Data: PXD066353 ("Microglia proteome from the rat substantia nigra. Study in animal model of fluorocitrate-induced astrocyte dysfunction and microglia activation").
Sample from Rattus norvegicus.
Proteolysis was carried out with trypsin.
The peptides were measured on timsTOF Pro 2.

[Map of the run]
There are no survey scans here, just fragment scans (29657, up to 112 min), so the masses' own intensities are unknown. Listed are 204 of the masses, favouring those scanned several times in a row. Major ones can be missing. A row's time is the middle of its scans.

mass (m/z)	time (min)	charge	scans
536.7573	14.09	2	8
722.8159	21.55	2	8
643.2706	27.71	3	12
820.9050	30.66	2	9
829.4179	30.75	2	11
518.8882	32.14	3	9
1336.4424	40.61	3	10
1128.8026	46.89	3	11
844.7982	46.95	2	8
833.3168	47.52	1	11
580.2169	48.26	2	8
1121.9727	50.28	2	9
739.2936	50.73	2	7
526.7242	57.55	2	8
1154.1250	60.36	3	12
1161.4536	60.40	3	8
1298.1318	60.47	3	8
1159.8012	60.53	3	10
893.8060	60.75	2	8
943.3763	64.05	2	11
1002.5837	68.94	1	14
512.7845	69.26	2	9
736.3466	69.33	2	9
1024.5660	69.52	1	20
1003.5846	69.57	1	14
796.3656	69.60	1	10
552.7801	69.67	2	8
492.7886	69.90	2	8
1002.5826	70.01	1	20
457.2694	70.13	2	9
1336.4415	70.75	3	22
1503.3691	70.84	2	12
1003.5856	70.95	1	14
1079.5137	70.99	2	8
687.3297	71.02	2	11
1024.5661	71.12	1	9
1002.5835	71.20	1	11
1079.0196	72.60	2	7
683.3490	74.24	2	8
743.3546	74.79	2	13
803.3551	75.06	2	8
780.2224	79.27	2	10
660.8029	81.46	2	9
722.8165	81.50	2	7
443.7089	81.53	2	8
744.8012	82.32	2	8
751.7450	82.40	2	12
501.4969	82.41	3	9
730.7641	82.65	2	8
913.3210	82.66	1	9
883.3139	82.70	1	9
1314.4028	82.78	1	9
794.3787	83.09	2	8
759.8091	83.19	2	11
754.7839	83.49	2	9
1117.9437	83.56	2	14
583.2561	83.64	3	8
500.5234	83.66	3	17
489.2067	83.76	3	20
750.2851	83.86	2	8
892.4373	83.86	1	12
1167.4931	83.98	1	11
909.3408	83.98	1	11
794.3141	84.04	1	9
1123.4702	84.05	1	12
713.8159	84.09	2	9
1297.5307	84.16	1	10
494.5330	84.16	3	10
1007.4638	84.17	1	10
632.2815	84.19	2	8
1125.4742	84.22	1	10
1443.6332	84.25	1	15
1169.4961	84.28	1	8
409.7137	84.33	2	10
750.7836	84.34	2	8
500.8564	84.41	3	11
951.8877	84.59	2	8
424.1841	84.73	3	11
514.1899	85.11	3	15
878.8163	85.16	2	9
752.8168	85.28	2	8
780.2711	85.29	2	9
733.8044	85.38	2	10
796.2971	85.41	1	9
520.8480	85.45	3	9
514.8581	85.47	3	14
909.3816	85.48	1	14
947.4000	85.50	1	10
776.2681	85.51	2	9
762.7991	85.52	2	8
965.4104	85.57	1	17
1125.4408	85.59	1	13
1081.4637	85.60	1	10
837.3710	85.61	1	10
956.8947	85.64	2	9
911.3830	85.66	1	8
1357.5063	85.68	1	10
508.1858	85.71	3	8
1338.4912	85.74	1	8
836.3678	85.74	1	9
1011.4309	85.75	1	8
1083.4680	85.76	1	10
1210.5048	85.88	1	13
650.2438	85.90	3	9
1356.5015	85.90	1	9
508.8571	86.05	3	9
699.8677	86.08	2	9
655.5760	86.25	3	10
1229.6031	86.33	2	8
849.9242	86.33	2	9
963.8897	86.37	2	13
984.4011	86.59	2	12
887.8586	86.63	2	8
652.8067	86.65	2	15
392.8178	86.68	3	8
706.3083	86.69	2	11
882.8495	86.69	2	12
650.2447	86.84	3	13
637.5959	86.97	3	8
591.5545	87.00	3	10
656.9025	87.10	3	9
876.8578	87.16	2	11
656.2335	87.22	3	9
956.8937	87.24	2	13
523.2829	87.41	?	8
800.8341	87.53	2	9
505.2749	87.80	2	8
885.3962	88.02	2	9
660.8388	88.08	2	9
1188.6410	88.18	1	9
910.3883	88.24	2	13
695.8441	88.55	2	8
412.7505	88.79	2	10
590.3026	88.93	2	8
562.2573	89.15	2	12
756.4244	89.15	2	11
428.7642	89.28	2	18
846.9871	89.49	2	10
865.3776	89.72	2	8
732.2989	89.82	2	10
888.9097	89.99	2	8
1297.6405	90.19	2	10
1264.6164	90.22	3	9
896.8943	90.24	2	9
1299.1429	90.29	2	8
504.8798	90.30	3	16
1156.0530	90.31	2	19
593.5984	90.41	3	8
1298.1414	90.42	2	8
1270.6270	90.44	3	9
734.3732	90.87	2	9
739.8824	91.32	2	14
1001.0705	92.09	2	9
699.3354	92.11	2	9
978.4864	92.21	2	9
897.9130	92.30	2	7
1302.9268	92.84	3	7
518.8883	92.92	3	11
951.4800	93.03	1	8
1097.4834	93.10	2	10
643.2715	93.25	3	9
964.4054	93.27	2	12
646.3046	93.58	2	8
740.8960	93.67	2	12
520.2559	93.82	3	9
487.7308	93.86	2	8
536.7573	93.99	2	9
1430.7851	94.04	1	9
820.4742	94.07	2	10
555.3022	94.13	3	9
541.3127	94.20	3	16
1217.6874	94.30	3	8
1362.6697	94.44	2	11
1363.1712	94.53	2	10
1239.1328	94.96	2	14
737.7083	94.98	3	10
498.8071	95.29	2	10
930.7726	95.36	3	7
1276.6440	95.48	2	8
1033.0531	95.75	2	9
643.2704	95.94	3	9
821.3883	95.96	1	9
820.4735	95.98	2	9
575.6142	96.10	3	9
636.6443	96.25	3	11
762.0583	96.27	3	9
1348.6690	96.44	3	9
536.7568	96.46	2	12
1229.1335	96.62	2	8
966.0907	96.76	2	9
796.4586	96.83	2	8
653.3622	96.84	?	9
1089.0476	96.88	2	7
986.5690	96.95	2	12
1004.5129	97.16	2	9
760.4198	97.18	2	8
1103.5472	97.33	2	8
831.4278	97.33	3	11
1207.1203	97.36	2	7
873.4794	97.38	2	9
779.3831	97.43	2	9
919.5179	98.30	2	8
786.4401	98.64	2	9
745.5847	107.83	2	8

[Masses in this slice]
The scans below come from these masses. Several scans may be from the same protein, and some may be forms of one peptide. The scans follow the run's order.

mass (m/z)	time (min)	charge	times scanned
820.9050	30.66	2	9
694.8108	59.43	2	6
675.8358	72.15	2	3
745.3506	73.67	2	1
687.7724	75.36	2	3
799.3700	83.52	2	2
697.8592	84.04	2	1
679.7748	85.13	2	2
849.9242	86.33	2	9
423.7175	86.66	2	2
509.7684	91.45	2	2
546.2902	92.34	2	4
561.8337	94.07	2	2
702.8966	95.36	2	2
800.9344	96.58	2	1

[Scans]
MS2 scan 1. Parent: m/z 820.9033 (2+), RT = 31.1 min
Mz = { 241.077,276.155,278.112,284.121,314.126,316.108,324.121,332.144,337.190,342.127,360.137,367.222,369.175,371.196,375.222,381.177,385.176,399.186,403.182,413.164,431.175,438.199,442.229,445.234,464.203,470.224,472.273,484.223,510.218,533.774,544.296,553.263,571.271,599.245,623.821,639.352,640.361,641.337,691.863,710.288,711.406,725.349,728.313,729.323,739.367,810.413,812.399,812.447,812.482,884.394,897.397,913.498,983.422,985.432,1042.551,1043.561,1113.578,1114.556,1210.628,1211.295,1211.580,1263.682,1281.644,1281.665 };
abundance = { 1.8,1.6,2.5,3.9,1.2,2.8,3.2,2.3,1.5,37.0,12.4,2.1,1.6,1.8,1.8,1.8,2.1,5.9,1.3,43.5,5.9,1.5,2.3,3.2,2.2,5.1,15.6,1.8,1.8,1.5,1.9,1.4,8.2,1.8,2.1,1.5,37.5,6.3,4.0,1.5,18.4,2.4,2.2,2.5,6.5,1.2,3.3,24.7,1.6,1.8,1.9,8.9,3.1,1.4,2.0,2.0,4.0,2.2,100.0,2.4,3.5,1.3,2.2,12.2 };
ID: [Acetyl]-SETAPAETTAPAPVEK
Confidence in the match: 0.99
Next best: nothing close
Source protein: Histone H1.5 (H1-5, D3ZBN0)
Fragment matches: y2 276.155, a3 332.144, b3-H2O 342.127, b3 360.137, int. APAE 369.175, y3 375.222, int. ETAP 399.186, a4 403.182, b4-H2O 413.164, b4 431.175, y4 472.273, b5-H2O 510.218, int. PAETTA 571.271, y6 640.361, y13(2+) 641.337, y14(2+) 691.863, b7-H2O 710.288, y7 711.406, b7 728.313, precursor-NH3(2+) 812.399, y8 812.447, y9 913.498, b10-H2O 983.422, y10 1042.551, y10 isotope 1043.561, y11 1113.578, y12 1210.628, y13 1281.665

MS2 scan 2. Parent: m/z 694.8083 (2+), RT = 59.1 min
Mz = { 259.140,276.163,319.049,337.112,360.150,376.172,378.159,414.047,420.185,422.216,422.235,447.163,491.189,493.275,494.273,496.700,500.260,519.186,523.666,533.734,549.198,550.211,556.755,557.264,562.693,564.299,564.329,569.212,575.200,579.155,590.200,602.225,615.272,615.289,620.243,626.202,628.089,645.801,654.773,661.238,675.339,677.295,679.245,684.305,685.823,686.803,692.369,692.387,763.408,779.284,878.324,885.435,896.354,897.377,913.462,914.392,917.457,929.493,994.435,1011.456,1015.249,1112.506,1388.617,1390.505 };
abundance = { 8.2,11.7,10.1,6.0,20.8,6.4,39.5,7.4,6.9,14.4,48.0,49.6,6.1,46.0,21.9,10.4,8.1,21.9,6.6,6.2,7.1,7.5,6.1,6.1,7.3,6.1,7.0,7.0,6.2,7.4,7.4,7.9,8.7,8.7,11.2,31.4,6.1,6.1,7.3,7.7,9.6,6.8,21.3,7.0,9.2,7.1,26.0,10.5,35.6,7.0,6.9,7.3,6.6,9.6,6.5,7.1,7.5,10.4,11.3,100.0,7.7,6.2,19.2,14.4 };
ID: EFTPC[Trioxidation]AQAAFQK
Confidence in the match: 0.90
Next best: nothing close
Source protein: Hemoglobin subunit beta-1 (Hbb, P02091) (or a close relative)
Fragment matches: b3-H2O 360.150, b3 378.159, y3 422.235, y4 493.275, int. PC[Trioxidation]AQA 519.186, y10(2+) 556.755, b5 626.202, y6-NH3 675.339, b6-H2O 679.245, y6 692.369, y7 763.408, b8-H2O 878.324, b8 896.354, y8-NH3 897.377, y8 914.392, y9-NH3 994.435, y9 1011.456, y10 1112.506, precursor 1388.617

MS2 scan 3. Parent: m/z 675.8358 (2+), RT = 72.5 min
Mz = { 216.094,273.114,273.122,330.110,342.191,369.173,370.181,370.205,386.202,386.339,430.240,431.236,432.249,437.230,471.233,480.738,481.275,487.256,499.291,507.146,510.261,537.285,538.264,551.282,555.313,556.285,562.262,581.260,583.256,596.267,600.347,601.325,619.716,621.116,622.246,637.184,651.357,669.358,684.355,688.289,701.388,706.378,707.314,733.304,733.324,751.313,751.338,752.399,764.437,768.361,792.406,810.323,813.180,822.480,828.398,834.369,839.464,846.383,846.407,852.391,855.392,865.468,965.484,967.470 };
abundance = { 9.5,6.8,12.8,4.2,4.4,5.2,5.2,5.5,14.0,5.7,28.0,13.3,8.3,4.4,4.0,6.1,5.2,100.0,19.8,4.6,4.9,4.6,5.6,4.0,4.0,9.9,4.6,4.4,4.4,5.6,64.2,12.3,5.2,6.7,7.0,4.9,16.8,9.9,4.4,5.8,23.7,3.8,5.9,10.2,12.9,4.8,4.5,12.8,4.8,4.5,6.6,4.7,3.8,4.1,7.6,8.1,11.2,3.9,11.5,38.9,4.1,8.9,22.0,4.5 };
ID: NTGIIC[Trioxidation]TIGPASR
Confidence in the match: 0.90
Next best: nothing close
Source protein: Pyruvate kinase PKM (Pkm, P11980)
Fragment matches: b2 216.094, b3 273.122, y7-H2O(2+) 342.191, b4-NH3 369.173, b4 386.202, y4 430.240, b5-H2O 481.275, y5 487.256, b5 499.291, y6 600.347, y7-NH3 684.355, y7 701.388, b7-H2O 733.324, b7 751.338, y8-H2O 834.369, b8-H2O 846.407, y8 852.391, y9 965.484

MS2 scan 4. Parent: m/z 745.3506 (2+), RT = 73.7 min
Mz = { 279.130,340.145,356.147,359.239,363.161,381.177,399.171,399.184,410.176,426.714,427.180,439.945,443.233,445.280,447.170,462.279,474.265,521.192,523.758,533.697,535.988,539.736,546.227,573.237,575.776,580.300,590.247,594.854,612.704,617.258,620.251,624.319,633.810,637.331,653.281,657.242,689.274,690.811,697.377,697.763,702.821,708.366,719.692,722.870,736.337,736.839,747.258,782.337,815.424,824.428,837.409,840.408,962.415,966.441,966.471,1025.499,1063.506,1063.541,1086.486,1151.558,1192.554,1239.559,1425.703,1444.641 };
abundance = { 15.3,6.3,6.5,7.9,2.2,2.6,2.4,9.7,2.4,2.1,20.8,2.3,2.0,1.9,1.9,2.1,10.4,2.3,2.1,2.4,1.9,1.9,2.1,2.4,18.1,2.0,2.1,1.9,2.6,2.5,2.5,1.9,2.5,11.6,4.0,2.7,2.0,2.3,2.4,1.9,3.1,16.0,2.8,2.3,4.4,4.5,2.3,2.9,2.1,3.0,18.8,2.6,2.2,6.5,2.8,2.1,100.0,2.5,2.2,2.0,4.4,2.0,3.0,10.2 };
ID: [Gln->pyro-Glu]-QDLSPEEAYDLAR
Confidence in the match: 0.99
Next best: nothing close
Source protein: Proteasome subunit beta type-8 (Psmb8, P28064)
Fragment matches: b3 340.145, int. PEE 356.147, y3 359.239, a4 399.184, b4 427.180, y4 474.265, y10(2+) 575.776, int. PEEAY 590.247, y5 637.331, b6 653.281, y6 708.366, precursor-H2O(2+) 736.337, precursor-NH3(2+) 736.839, y7 837.409, y8 966.441, y9 1063.506

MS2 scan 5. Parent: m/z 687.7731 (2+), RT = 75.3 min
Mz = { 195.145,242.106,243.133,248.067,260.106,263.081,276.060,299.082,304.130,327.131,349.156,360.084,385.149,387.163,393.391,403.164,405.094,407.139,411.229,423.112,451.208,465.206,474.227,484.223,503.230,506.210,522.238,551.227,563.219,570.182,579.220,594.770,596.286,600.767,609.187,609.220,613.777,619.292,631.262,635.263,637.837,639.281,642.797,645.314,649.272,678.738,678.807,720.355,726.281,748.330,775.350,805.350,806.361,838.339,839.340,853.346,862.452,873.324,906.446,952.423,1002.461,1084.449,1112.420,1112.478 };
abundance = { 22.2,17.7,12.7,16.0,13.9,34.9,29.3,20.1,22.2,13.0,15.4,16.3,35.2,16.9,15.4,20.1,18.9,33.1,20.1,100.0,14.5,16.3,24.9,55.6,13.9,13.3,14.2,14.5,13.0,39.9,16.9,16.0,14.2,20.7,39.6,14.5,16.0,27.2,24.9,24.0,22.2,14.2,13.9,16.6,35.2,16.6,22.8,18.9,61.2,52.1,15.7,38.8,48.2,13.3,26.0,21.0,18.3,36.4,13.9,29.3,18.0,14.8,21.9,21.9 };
ID: EIC[Carbamidomethyl]VM[Oxidation]VGFC[Carbamidomethyl]DE
Confidence in the match: 0.99
Next best: nothing close
Source protein: Prosaposin (Psap, P10960)
Fragment matches: b2 243.133, int. M[Oxidation]VG 304.130, b3-H2O 385.149, b3 403.164, int. C[Carbamidomethyl]VM[Oxidation] 407.139, y3 423.112, b4-H2O 484.223, int. C[Carbamidomethyl]VM[Oxidation]V 506.210, y4 570.182, y5-H2O 609.187, b5-H2O 631.262, b5 649.272, y6 726.281, b6 748.330, b7 805.350, y7 873.324, b8 952.423, b9 1112.478

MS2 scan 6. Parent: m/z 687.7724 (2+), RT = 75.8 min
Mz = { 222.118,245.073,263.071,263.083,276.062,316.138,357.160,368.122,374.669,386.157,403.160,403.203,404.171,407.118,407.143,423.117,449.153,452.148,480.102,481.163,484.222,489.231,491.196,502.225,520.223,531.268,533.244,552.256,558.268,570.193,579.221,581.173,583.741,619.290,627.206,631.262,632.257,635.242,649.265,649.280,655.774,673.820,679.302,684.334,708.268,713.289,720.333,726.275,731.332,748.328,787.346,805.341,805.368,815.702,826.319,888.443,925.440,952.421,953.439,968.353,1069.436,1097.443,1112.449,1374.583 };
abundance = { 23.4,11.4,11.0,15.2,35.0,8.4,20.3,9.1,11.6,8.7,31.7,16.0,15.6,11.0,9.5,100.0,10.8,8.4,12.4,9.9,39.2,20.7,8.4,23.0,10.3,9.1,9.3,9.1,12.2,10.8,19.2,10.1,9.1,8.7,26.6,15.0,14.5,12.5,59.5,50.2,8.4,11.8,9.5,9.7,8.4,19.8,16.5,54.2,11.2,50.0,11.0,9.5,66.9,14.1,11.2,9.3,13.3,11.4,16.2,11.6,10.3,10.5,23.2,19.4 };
The same precursor as scan 5 and at about the same time. The peaks in common include scan 5's b3, b5, b6, b7, b8, y3, y4 and y6.
ID: EIC[Carbamidomethyl]VM[Oxidation]VGFC[Carbamidomethyl]DE
Confidence in the match: 0.99
Next best: nothing close
Source protein: Prosaposin (Psap, P10960)
Fragment matches: y2-H2O 245.073, y2 263.083, int. C[Carbamidomethyl]D 276.062, b3 403.160, int. C[Carbamidomethyl]VM[Oxidation] 407.143, y3 423.117, b4-H2O 484.222, b4 502.225, int. IC[Carbamidomethyl]VM[Oxidation] 520.223, y4 570.193, y5 627.206, b5-H2O 631.262, b5 649.265, precursor-CH4SO(2+) 655.774, b6-CH4SO 684.334, y6-H2O 708.268, a6 720.333, y6 726.275, b6 748.328, b7-H2O 787.346, b7 805.368, b8 952.421, b9 1112.449

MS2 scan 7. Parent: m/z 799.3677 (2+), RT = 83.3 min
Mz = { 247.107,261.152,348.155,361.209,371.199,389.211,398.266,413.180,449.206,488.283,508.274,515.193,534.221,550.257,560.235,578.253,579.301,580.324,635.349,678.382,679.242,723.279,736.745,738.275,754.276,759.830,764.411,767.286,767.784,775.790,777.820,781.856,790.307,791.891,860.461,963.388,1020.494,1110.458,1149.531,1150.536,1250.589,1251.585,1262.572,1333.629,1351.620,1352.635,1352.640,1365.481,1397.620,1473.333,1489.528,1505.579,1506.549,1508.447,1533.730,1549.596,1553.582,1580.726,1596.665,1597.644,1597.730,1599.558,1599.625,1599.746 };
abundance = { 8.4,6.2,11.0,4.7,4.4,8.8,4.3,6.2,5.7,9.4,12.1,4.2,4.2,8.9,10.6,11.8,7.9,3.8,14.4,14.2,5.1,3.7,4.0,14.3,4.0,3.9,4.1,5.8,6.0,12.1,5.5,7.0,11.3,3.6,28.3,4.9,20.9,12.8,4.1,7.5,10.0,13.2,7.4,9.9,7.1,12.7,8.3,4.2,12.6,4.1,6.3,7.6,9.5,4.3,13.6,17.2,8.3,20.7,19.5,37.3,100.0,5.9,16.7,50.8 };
ID: M[Oxidation]VTTEC[Carbamidomethyl]PQFVQNK
Confidence in the match: 0.99
Next best: nothing close
Source protein: Protein S100-A8 (S100a8, P50115)
Fragment matches: b2 247.107, y2 261.152, b3 348.155, y3 389.211, b4 449.206, y4 488.283, int. EC[Carbamidomethyl]PQ 515.193, b5-H2O 560.235, b5 578.253, y5 635.349, b6 738.275, y7 860.461, b8 963.388, y8 1020.494, b9 1110.458, y9 1149.531, y10 1250.589, y10 isotope 1251.585, y11-H2O 1333.629, y11 1351.620, precursor 1597.730

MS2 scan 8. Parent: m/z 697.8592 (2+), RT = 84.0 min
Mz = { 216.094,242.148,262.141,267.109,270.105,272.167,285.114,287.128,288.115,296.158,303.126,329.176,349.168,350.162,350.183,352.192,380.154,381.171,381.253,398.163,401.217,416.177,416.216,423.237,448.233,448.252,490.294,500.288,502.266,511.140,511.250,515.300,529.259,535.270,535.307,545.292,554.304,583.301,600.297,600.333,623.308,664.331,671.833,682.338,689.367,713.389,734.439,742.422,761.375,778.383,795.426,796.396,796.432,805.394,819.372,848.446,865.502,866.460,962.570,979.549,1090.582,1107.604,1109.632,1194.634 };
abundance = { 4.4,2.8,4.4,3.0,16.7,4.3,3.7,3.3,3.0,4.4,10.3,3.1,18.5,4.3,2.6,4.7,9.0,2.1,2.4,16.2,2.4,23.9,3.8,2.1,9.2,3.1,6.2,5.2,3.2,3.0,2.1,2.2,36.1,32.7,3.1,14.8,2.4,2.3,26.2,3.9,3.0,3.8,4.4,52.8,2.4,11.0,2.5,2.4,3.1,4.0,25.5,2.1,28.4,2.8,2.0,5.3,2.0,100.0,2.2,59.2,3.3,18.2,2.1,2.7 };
ID: [Acetyl]-ASSQLALFSVSDK
Confidence in the match: 0.99
Next best: nothing close
Source protein: Bifunctional purine biosynthesis protein ATIC (Atic, O35567)
Fragment matches: int. QL 242.148, y2 262.141, b3-H2O 270.105, b3 288.115, y3 349.168, b4-H2O 398.163, b4 416.177, int. SSQL 416.216, y4 448.233, b5-H2O 511.250, b5 529.259, y5 535.270, y10-H2O(2+) 545.292, y10(2+) 554.304, b6 600.297, y6-H2O 664.331, y6 682.338, b7 713.389, y7-NH3 778.383, y7 795.426, y8-H2O 848.446, y8 866.460, y9 979.549, y10-NH3 1090.582, y10 1107.604, y11 1194.634

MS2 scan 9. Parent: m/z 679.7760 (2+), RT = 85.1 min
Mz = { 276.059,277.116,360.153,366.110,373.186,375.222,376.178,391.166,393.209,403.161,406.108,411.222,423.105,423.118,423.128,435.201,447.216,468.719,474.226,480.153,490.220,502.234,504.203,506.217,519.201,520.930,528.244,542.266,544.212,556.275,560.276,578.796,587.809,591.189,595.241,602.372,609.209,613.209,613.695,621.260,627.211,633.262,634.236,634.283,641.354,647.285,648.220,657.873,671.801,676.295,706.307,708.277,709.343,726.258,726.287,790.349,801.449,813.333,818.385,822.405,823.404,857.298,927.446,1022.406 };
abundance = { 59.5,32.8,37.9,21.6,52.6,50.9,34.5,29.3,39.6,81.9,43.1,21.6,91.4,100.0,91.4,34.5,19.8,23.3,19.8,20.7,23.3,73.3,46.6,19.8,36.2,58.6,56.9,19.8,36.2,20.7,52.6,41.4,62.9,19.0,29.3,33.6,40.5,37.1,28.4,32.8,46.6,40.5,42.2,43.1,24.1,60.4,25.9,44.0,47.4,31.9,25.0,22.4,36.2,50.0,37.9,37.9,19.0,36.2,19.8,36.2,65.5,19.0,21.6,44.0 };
Relative to scan 6, the neutral mass is about 15.99 Da lighter. Recurring here: scan 6's b3, b4, y3, y5 and y6. Shifted by that mass: that scan's b5 to 633.262.
ID: EIC[Carbamidomethyl]VMVGFC[Carbamidomethyl]DE
Confidence in the match: 0.98
Next best: nothing close
Source protein: Prosaposin (Psap, P10960)
Fragment matches: b3 403.161, y3 423.118, b4 502.234, y5-H2O 609.209, y5 627.211, b5 633.262, y6-H2O 708.277, y6 726.287

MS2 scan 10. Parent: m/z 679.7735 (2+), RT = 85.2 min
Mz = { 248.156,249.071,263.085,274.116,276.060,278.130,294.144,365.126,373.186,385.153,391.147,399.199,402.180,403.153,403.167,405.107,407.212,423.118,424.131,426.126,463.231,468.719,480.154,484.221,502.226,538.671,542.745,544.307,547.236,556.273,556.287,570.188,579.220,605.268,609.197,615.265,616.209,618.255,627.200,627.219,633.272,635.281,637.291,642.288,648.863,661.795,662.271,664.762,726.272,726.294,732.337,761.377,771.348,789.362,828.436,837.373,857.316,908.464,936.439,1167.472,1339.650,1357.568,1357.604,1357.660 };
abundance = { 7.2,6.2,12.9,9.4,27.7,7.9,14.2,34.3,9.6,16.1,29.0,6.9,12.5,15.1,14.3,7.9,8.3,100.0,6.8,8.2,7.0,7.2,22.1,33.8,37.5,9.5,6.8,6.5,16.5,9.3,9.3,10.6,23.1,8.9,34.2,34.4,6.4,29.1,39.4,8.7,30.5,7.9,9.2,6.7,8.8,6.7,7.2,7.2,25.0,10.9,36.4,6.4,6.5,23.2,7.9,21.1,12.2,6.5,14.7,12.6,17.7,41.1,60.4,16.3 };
The same precursor as scan 9 and at about the same time. Recurring here: that scan's b3, b4, b5, y3, y5 and y6.
ID: EIC[Carbamidomethyl]VMVGFC[Carbamidomethyl]DE
Confidence in the match: 0.99
Next best: nothing close
Source protein: Prosaposin (Psap, P10960)
Fragment matches: y2 263.085, int. GFC[Carbamidomethyl] 365.126, b3-H2O 385.153, int. C[Carbamidomethyl]VM 391.147, b3 403.167, y3-H2O 405.107, y3 423.118, int. GFC[Carbamidomethyl]D 480.154, b4-H2O 484.221, b4 502.226, y4 570.188, y5-H2O 609.197, b5-H2O 615.265, y5 627.200, b5 633.272, y6 726.272, b6 732.337, b7-H2O 771.348, b7 789.362, y7 857.316, b8 936.439

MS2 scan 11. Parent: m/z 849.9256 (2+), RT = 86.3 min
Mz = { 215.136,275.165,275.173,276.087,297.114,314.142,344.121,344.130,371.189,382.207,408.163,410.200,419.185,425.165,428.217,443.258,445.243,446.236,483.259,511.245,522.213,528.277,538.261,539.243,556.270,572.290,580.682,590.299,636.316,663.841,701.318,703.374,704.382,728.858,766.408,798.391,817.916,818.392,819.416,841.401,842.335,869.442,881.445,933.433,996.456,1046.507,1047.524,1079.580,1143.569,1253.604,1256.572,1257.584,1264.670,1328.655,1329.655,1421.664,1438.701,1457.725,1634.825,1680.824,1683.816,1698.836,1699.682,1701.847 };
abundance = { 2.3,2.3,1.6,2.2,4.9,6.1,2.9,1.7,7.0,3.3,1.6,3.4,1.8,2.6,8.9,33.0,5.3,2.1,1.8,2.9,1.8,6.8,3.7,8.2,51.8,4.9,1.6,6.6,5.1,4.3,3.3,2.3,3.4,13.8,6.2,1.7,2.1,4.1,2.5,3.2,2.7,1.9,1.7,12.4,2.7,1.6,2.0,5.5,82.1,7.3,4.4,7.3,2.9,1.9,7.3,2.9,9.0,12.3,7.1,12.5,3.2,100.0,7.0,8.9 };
ID: LEQGQPIDDLM[Oxidation]PAQK
Confidence in the match: 0.99
Next best: nothing close
Source protein: Creatine kinase B-type (Ckb, P07335)
Fragment matches: a2 215.136, y2 275.173, int. QGQ 314.142, b3 371.189, b4-H2O 410.200, b4 428.217, y4 443.258, a5 528.277, b5-H2O 538.261, b5-NH3 539.243, b5 556.270, y10(2+) 572.290, y5 590.299, y11(2+) 636.316, int. PIDDLM[Oxidation] 701.318, y6 703.374, y13(2+) 728.858, b7 766.408, precursor-CH4SO(2+) 817.916, y7 818.392, precursor-NH3(2+) 841.401, b8 881.445, y8 933.433, b9 996.456, y9 1046.507, y10 1143.569, y11-H2O 1253.604, b11 1256.572, y12 1328.655, y13-H2O 1438.701, precursor 1698.836

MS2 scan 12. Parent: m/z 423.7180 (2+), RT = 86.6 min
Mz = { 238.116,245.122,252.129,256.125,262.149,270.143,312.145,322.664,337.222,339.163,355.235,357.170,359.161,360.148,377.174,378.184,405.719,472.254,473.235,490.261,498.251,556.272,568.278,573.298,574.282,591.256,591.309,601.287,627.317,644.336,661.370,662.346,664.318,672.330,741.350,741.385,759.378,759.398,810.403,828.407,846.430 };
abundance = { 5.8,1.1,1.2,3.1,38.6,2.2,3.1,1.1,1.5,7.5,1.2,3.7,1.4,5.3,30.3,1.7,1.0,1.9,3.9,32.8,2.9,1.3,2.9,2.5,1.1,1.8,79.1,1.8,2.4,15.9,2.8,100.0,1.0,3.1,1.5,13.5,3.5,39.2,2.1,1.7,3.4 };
ID: SPAHAHAR
Confidence in the match: 0.80
Next best: nothing close
Source protein: Similar to human chromosome 16 open reading frame 87 (C19h16orf87, A0A8I6A288), if the peptide is right
Fragment matches: b3-H2O 238.116, b3 256.125, y5-NH3 574.282, y5 591.309, b6 601.287, y6 662.346, b7 672.330, y7 759.398, precursor 846.430

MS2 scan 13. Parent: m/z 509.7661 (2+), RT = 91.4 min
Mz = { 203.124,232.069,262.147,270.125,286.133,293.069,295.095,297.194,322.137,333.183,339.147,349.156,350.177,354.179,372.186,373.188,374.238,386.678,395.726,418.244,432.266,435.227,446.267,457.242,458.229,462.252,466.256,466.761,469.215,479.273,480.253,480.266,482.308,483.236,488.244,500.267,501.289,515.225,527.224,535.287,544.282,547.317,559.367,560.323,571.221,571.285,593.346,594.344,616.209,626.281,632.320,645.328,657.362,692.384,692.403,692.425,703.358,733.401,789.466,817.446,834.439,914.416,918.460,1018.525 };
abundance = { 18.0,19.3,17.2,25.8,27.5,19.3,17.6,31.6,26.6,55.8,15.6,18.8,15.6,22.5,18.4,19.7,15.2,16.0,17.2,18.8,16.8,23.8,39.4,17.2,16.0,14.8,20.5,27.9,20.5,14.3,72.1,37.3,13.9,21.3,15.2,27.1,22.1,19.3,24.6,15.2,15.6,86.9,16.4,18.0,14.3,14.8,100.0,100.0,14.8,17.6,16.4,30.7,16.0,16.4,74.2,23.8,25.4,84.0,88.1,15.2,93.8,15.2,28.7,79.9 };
ID: NDPVLFASR
Confidence in the match: 0.95
Next best: nothing close
Source protein: Lysophosphatidylcholine acyltransferase 2 (Lpcat2, P0C1Q3)
Fragment matches: y2 262.147, y3 333.183, y4-H2O 462.252, y4 480.253, y5 593.346, y6 692.403, y7 789.466, precursor 1018.525

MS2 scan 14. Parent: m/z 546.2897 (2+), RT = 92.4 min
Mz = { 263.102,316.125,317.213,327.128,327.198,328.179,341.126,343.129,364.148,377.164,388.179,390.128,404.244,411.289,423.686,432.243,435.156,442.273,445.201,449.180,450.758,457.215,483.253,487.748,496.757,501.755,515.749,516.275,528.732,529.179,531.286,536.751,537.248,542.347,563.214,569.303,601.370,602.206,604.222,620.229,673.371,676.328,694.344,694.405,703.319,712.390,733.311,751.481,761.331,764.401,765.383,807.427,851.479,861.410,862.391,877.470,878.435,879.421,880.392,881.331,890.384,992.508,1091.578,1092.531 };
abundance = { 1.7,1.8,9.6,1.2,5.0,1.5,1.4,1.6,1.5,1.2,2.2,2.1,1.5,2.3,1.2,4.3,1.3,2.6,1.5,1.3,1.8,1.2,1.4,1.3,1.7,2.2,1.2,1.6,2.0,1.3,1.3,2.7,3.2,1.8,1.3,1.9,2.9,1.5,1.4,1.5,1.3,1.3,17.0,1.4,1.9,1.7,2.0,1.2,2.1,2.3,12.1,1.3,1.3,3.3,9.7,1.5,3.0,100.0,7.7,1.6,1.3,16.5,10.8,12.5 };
ID: VINAFDDGLK
Confidence in the match: 0.99
Next best: nothing close
Source protein: Hemoglobin subunit beta-1 (Hbb, P02091) (or a close relative)
Fragment matches: int. FD 263.102, y3 317.213, b3 327.198, y4 432.243, y9-H2O(2+) 487.748, y9(2+) 496.757, y6-H2O 676.328, y6 694.344, y7 765.383, y8-H2O 861.410, y8-NH3 862.391, y8 879.421, y9 992.508, precursor 1091.578

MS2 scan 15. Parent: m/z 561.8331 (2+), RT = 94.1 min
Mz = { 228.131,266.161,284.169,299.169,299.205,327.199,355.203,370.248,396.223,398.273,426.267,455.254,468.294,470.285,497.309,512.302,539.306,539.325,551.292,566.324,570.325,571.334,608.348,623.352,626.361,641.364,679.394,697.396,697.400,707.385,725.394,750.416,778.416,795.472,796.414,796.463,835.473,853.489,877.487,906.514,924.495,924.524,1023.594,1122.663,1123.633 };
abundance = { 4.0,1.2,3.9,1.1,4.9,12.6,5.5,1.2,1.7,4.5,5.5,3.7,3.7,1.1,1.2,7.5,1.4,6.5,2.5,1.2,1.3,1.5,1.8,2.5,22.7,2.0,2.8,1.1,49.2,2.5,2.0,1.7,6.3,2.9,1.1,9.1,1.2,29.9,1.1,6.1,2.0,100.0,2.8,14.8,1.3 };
ID: VVAGVASALAHK
Confidence in the match: 0.99
Next best: nothing close
Source protein: Hemoglobin subunit beta-1 (Hbb, P02091) (or a close relative)
Fragment matches: y2-H2O 266.161, y2 284.169, int. AGVA 299.169, a4 299.205, b4 327.199, y3 355.203, a5 398.273, b5 426.267, y4 468.294, b6 497.309, y11(2+) 512.302, y5 539.325, b7-H2O 566.324, y6-H2O 608.348, y6 626.361, y7-H2O 679.394, y7 697.400, y8 796.463, y9-H2O 835.473, y9 853.489, y10-H2O 906.514, y10 924.524, y11 1023.594, precursor 1122.663

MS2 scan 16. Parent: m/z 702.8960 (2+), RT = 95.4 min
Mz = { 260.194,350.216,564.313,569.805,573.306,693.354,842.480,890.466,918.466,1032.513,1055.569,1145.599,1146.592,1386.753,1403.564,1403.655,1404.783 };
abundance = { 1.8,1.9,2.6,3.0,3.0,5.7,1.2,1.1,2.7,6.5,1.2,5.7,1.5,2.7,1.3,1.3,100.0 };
ID: no peptide assigned

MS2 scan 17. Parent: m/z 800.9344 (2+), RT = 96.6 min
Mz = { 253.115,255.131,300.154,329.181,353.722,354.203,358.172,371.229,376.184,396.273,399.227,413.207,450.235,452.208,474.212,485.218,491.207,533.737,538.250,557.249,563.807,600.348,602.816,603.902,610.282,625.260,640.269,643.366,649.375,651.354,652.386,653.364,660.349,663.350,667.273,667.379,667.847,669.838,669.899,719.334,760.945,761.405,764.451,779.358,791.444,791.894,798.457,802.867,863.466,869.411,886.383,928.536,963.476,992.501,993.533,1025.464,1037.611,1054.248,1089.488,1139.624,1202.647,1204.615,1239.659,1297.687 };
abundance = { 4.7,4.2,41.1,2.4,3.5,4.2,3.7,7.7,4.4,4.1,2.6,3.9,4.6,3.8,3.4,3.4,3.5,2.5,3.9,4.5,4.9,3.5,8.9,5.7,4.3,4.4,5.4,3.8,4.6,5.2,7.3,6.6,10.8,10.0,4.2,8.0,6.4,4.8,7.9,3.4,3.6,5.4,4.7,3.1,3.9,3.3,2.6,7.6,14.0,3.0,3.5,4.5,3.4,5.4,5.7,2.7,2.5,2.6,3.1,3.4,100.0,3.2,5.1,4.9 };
ID: GELVPLETVLDM[Oxidation]LR
Confidence in the match: 0.90
Next best: nothing close
Source protein: Adenylate kinase isoenzyme 1 (Ak1, P39069)
Fragment matches: b3 300.154, a4 371.229, b4 399.227, y11(2+) 651.354, y5 663.350, y7 863.466, y8 992.501, y10 1202.647

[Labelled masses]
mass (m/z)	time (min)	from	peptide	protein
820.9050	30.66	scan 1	[Acetyl]-SETAPAETTAPAPVEK	H1-5
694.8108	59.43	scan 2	EFTPC[Trioxidation]AQAAFQK	Hbb (or a close relative)
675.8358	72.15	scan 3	NTGIIC[Trioxidation]TIGPASR	Pkm
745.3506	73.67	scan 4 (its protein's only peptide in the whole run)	[Gln->pyro-Glu]-QDLSPEEAYDLAR	Psmb8 (rests on one peptide)
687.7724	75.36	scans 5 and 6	EIC[Carbamidomethyl]VM[Oxidation]VGFC[Carbamidomethyl]DE	Psap
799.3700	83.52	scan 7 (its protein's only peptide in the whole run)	M[Oxidation]VTTEC[Carbamidomethyl]PQFVQNK	S100a8 (rests on one peptide)
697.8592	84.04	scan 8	[Acetyl]-ASSQLALFSVSDK	Atic
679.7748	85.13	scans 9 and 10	EIC[Carbamidomethyl]VMVGFC[Carbamidomethyl]DE	Psap
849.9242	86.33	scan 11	LEQGQPIDDLM[Oxidation]PAQK	Ckb
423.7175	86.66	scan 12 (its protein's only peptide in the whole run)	SPAHAHAR (uncertain)	C19h16orf87, if the peptide is right (rests on one peptide)
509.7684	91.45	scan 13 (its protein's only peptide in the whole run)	NDPVLFASR	Lpcat2 (rests on one peptide)
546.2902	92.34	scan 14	VINAFDDGLK	Hbb (or a close relative)
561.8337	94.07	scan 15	VVAGVASALAHK	Hbb (or a close relative)
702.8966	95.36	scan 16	unassigned	-
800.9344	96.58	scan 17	GELVPLETVLDM[Oxidation]LR	Ak1

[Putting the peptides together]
- Scans 2, 14 and 15: 3 peptides of Hemoglobin subunit beta-1 (Hbb, P02091). These scans cover residues 68-77 and 122-145 of its 147 residues. Each could also come from a close relative.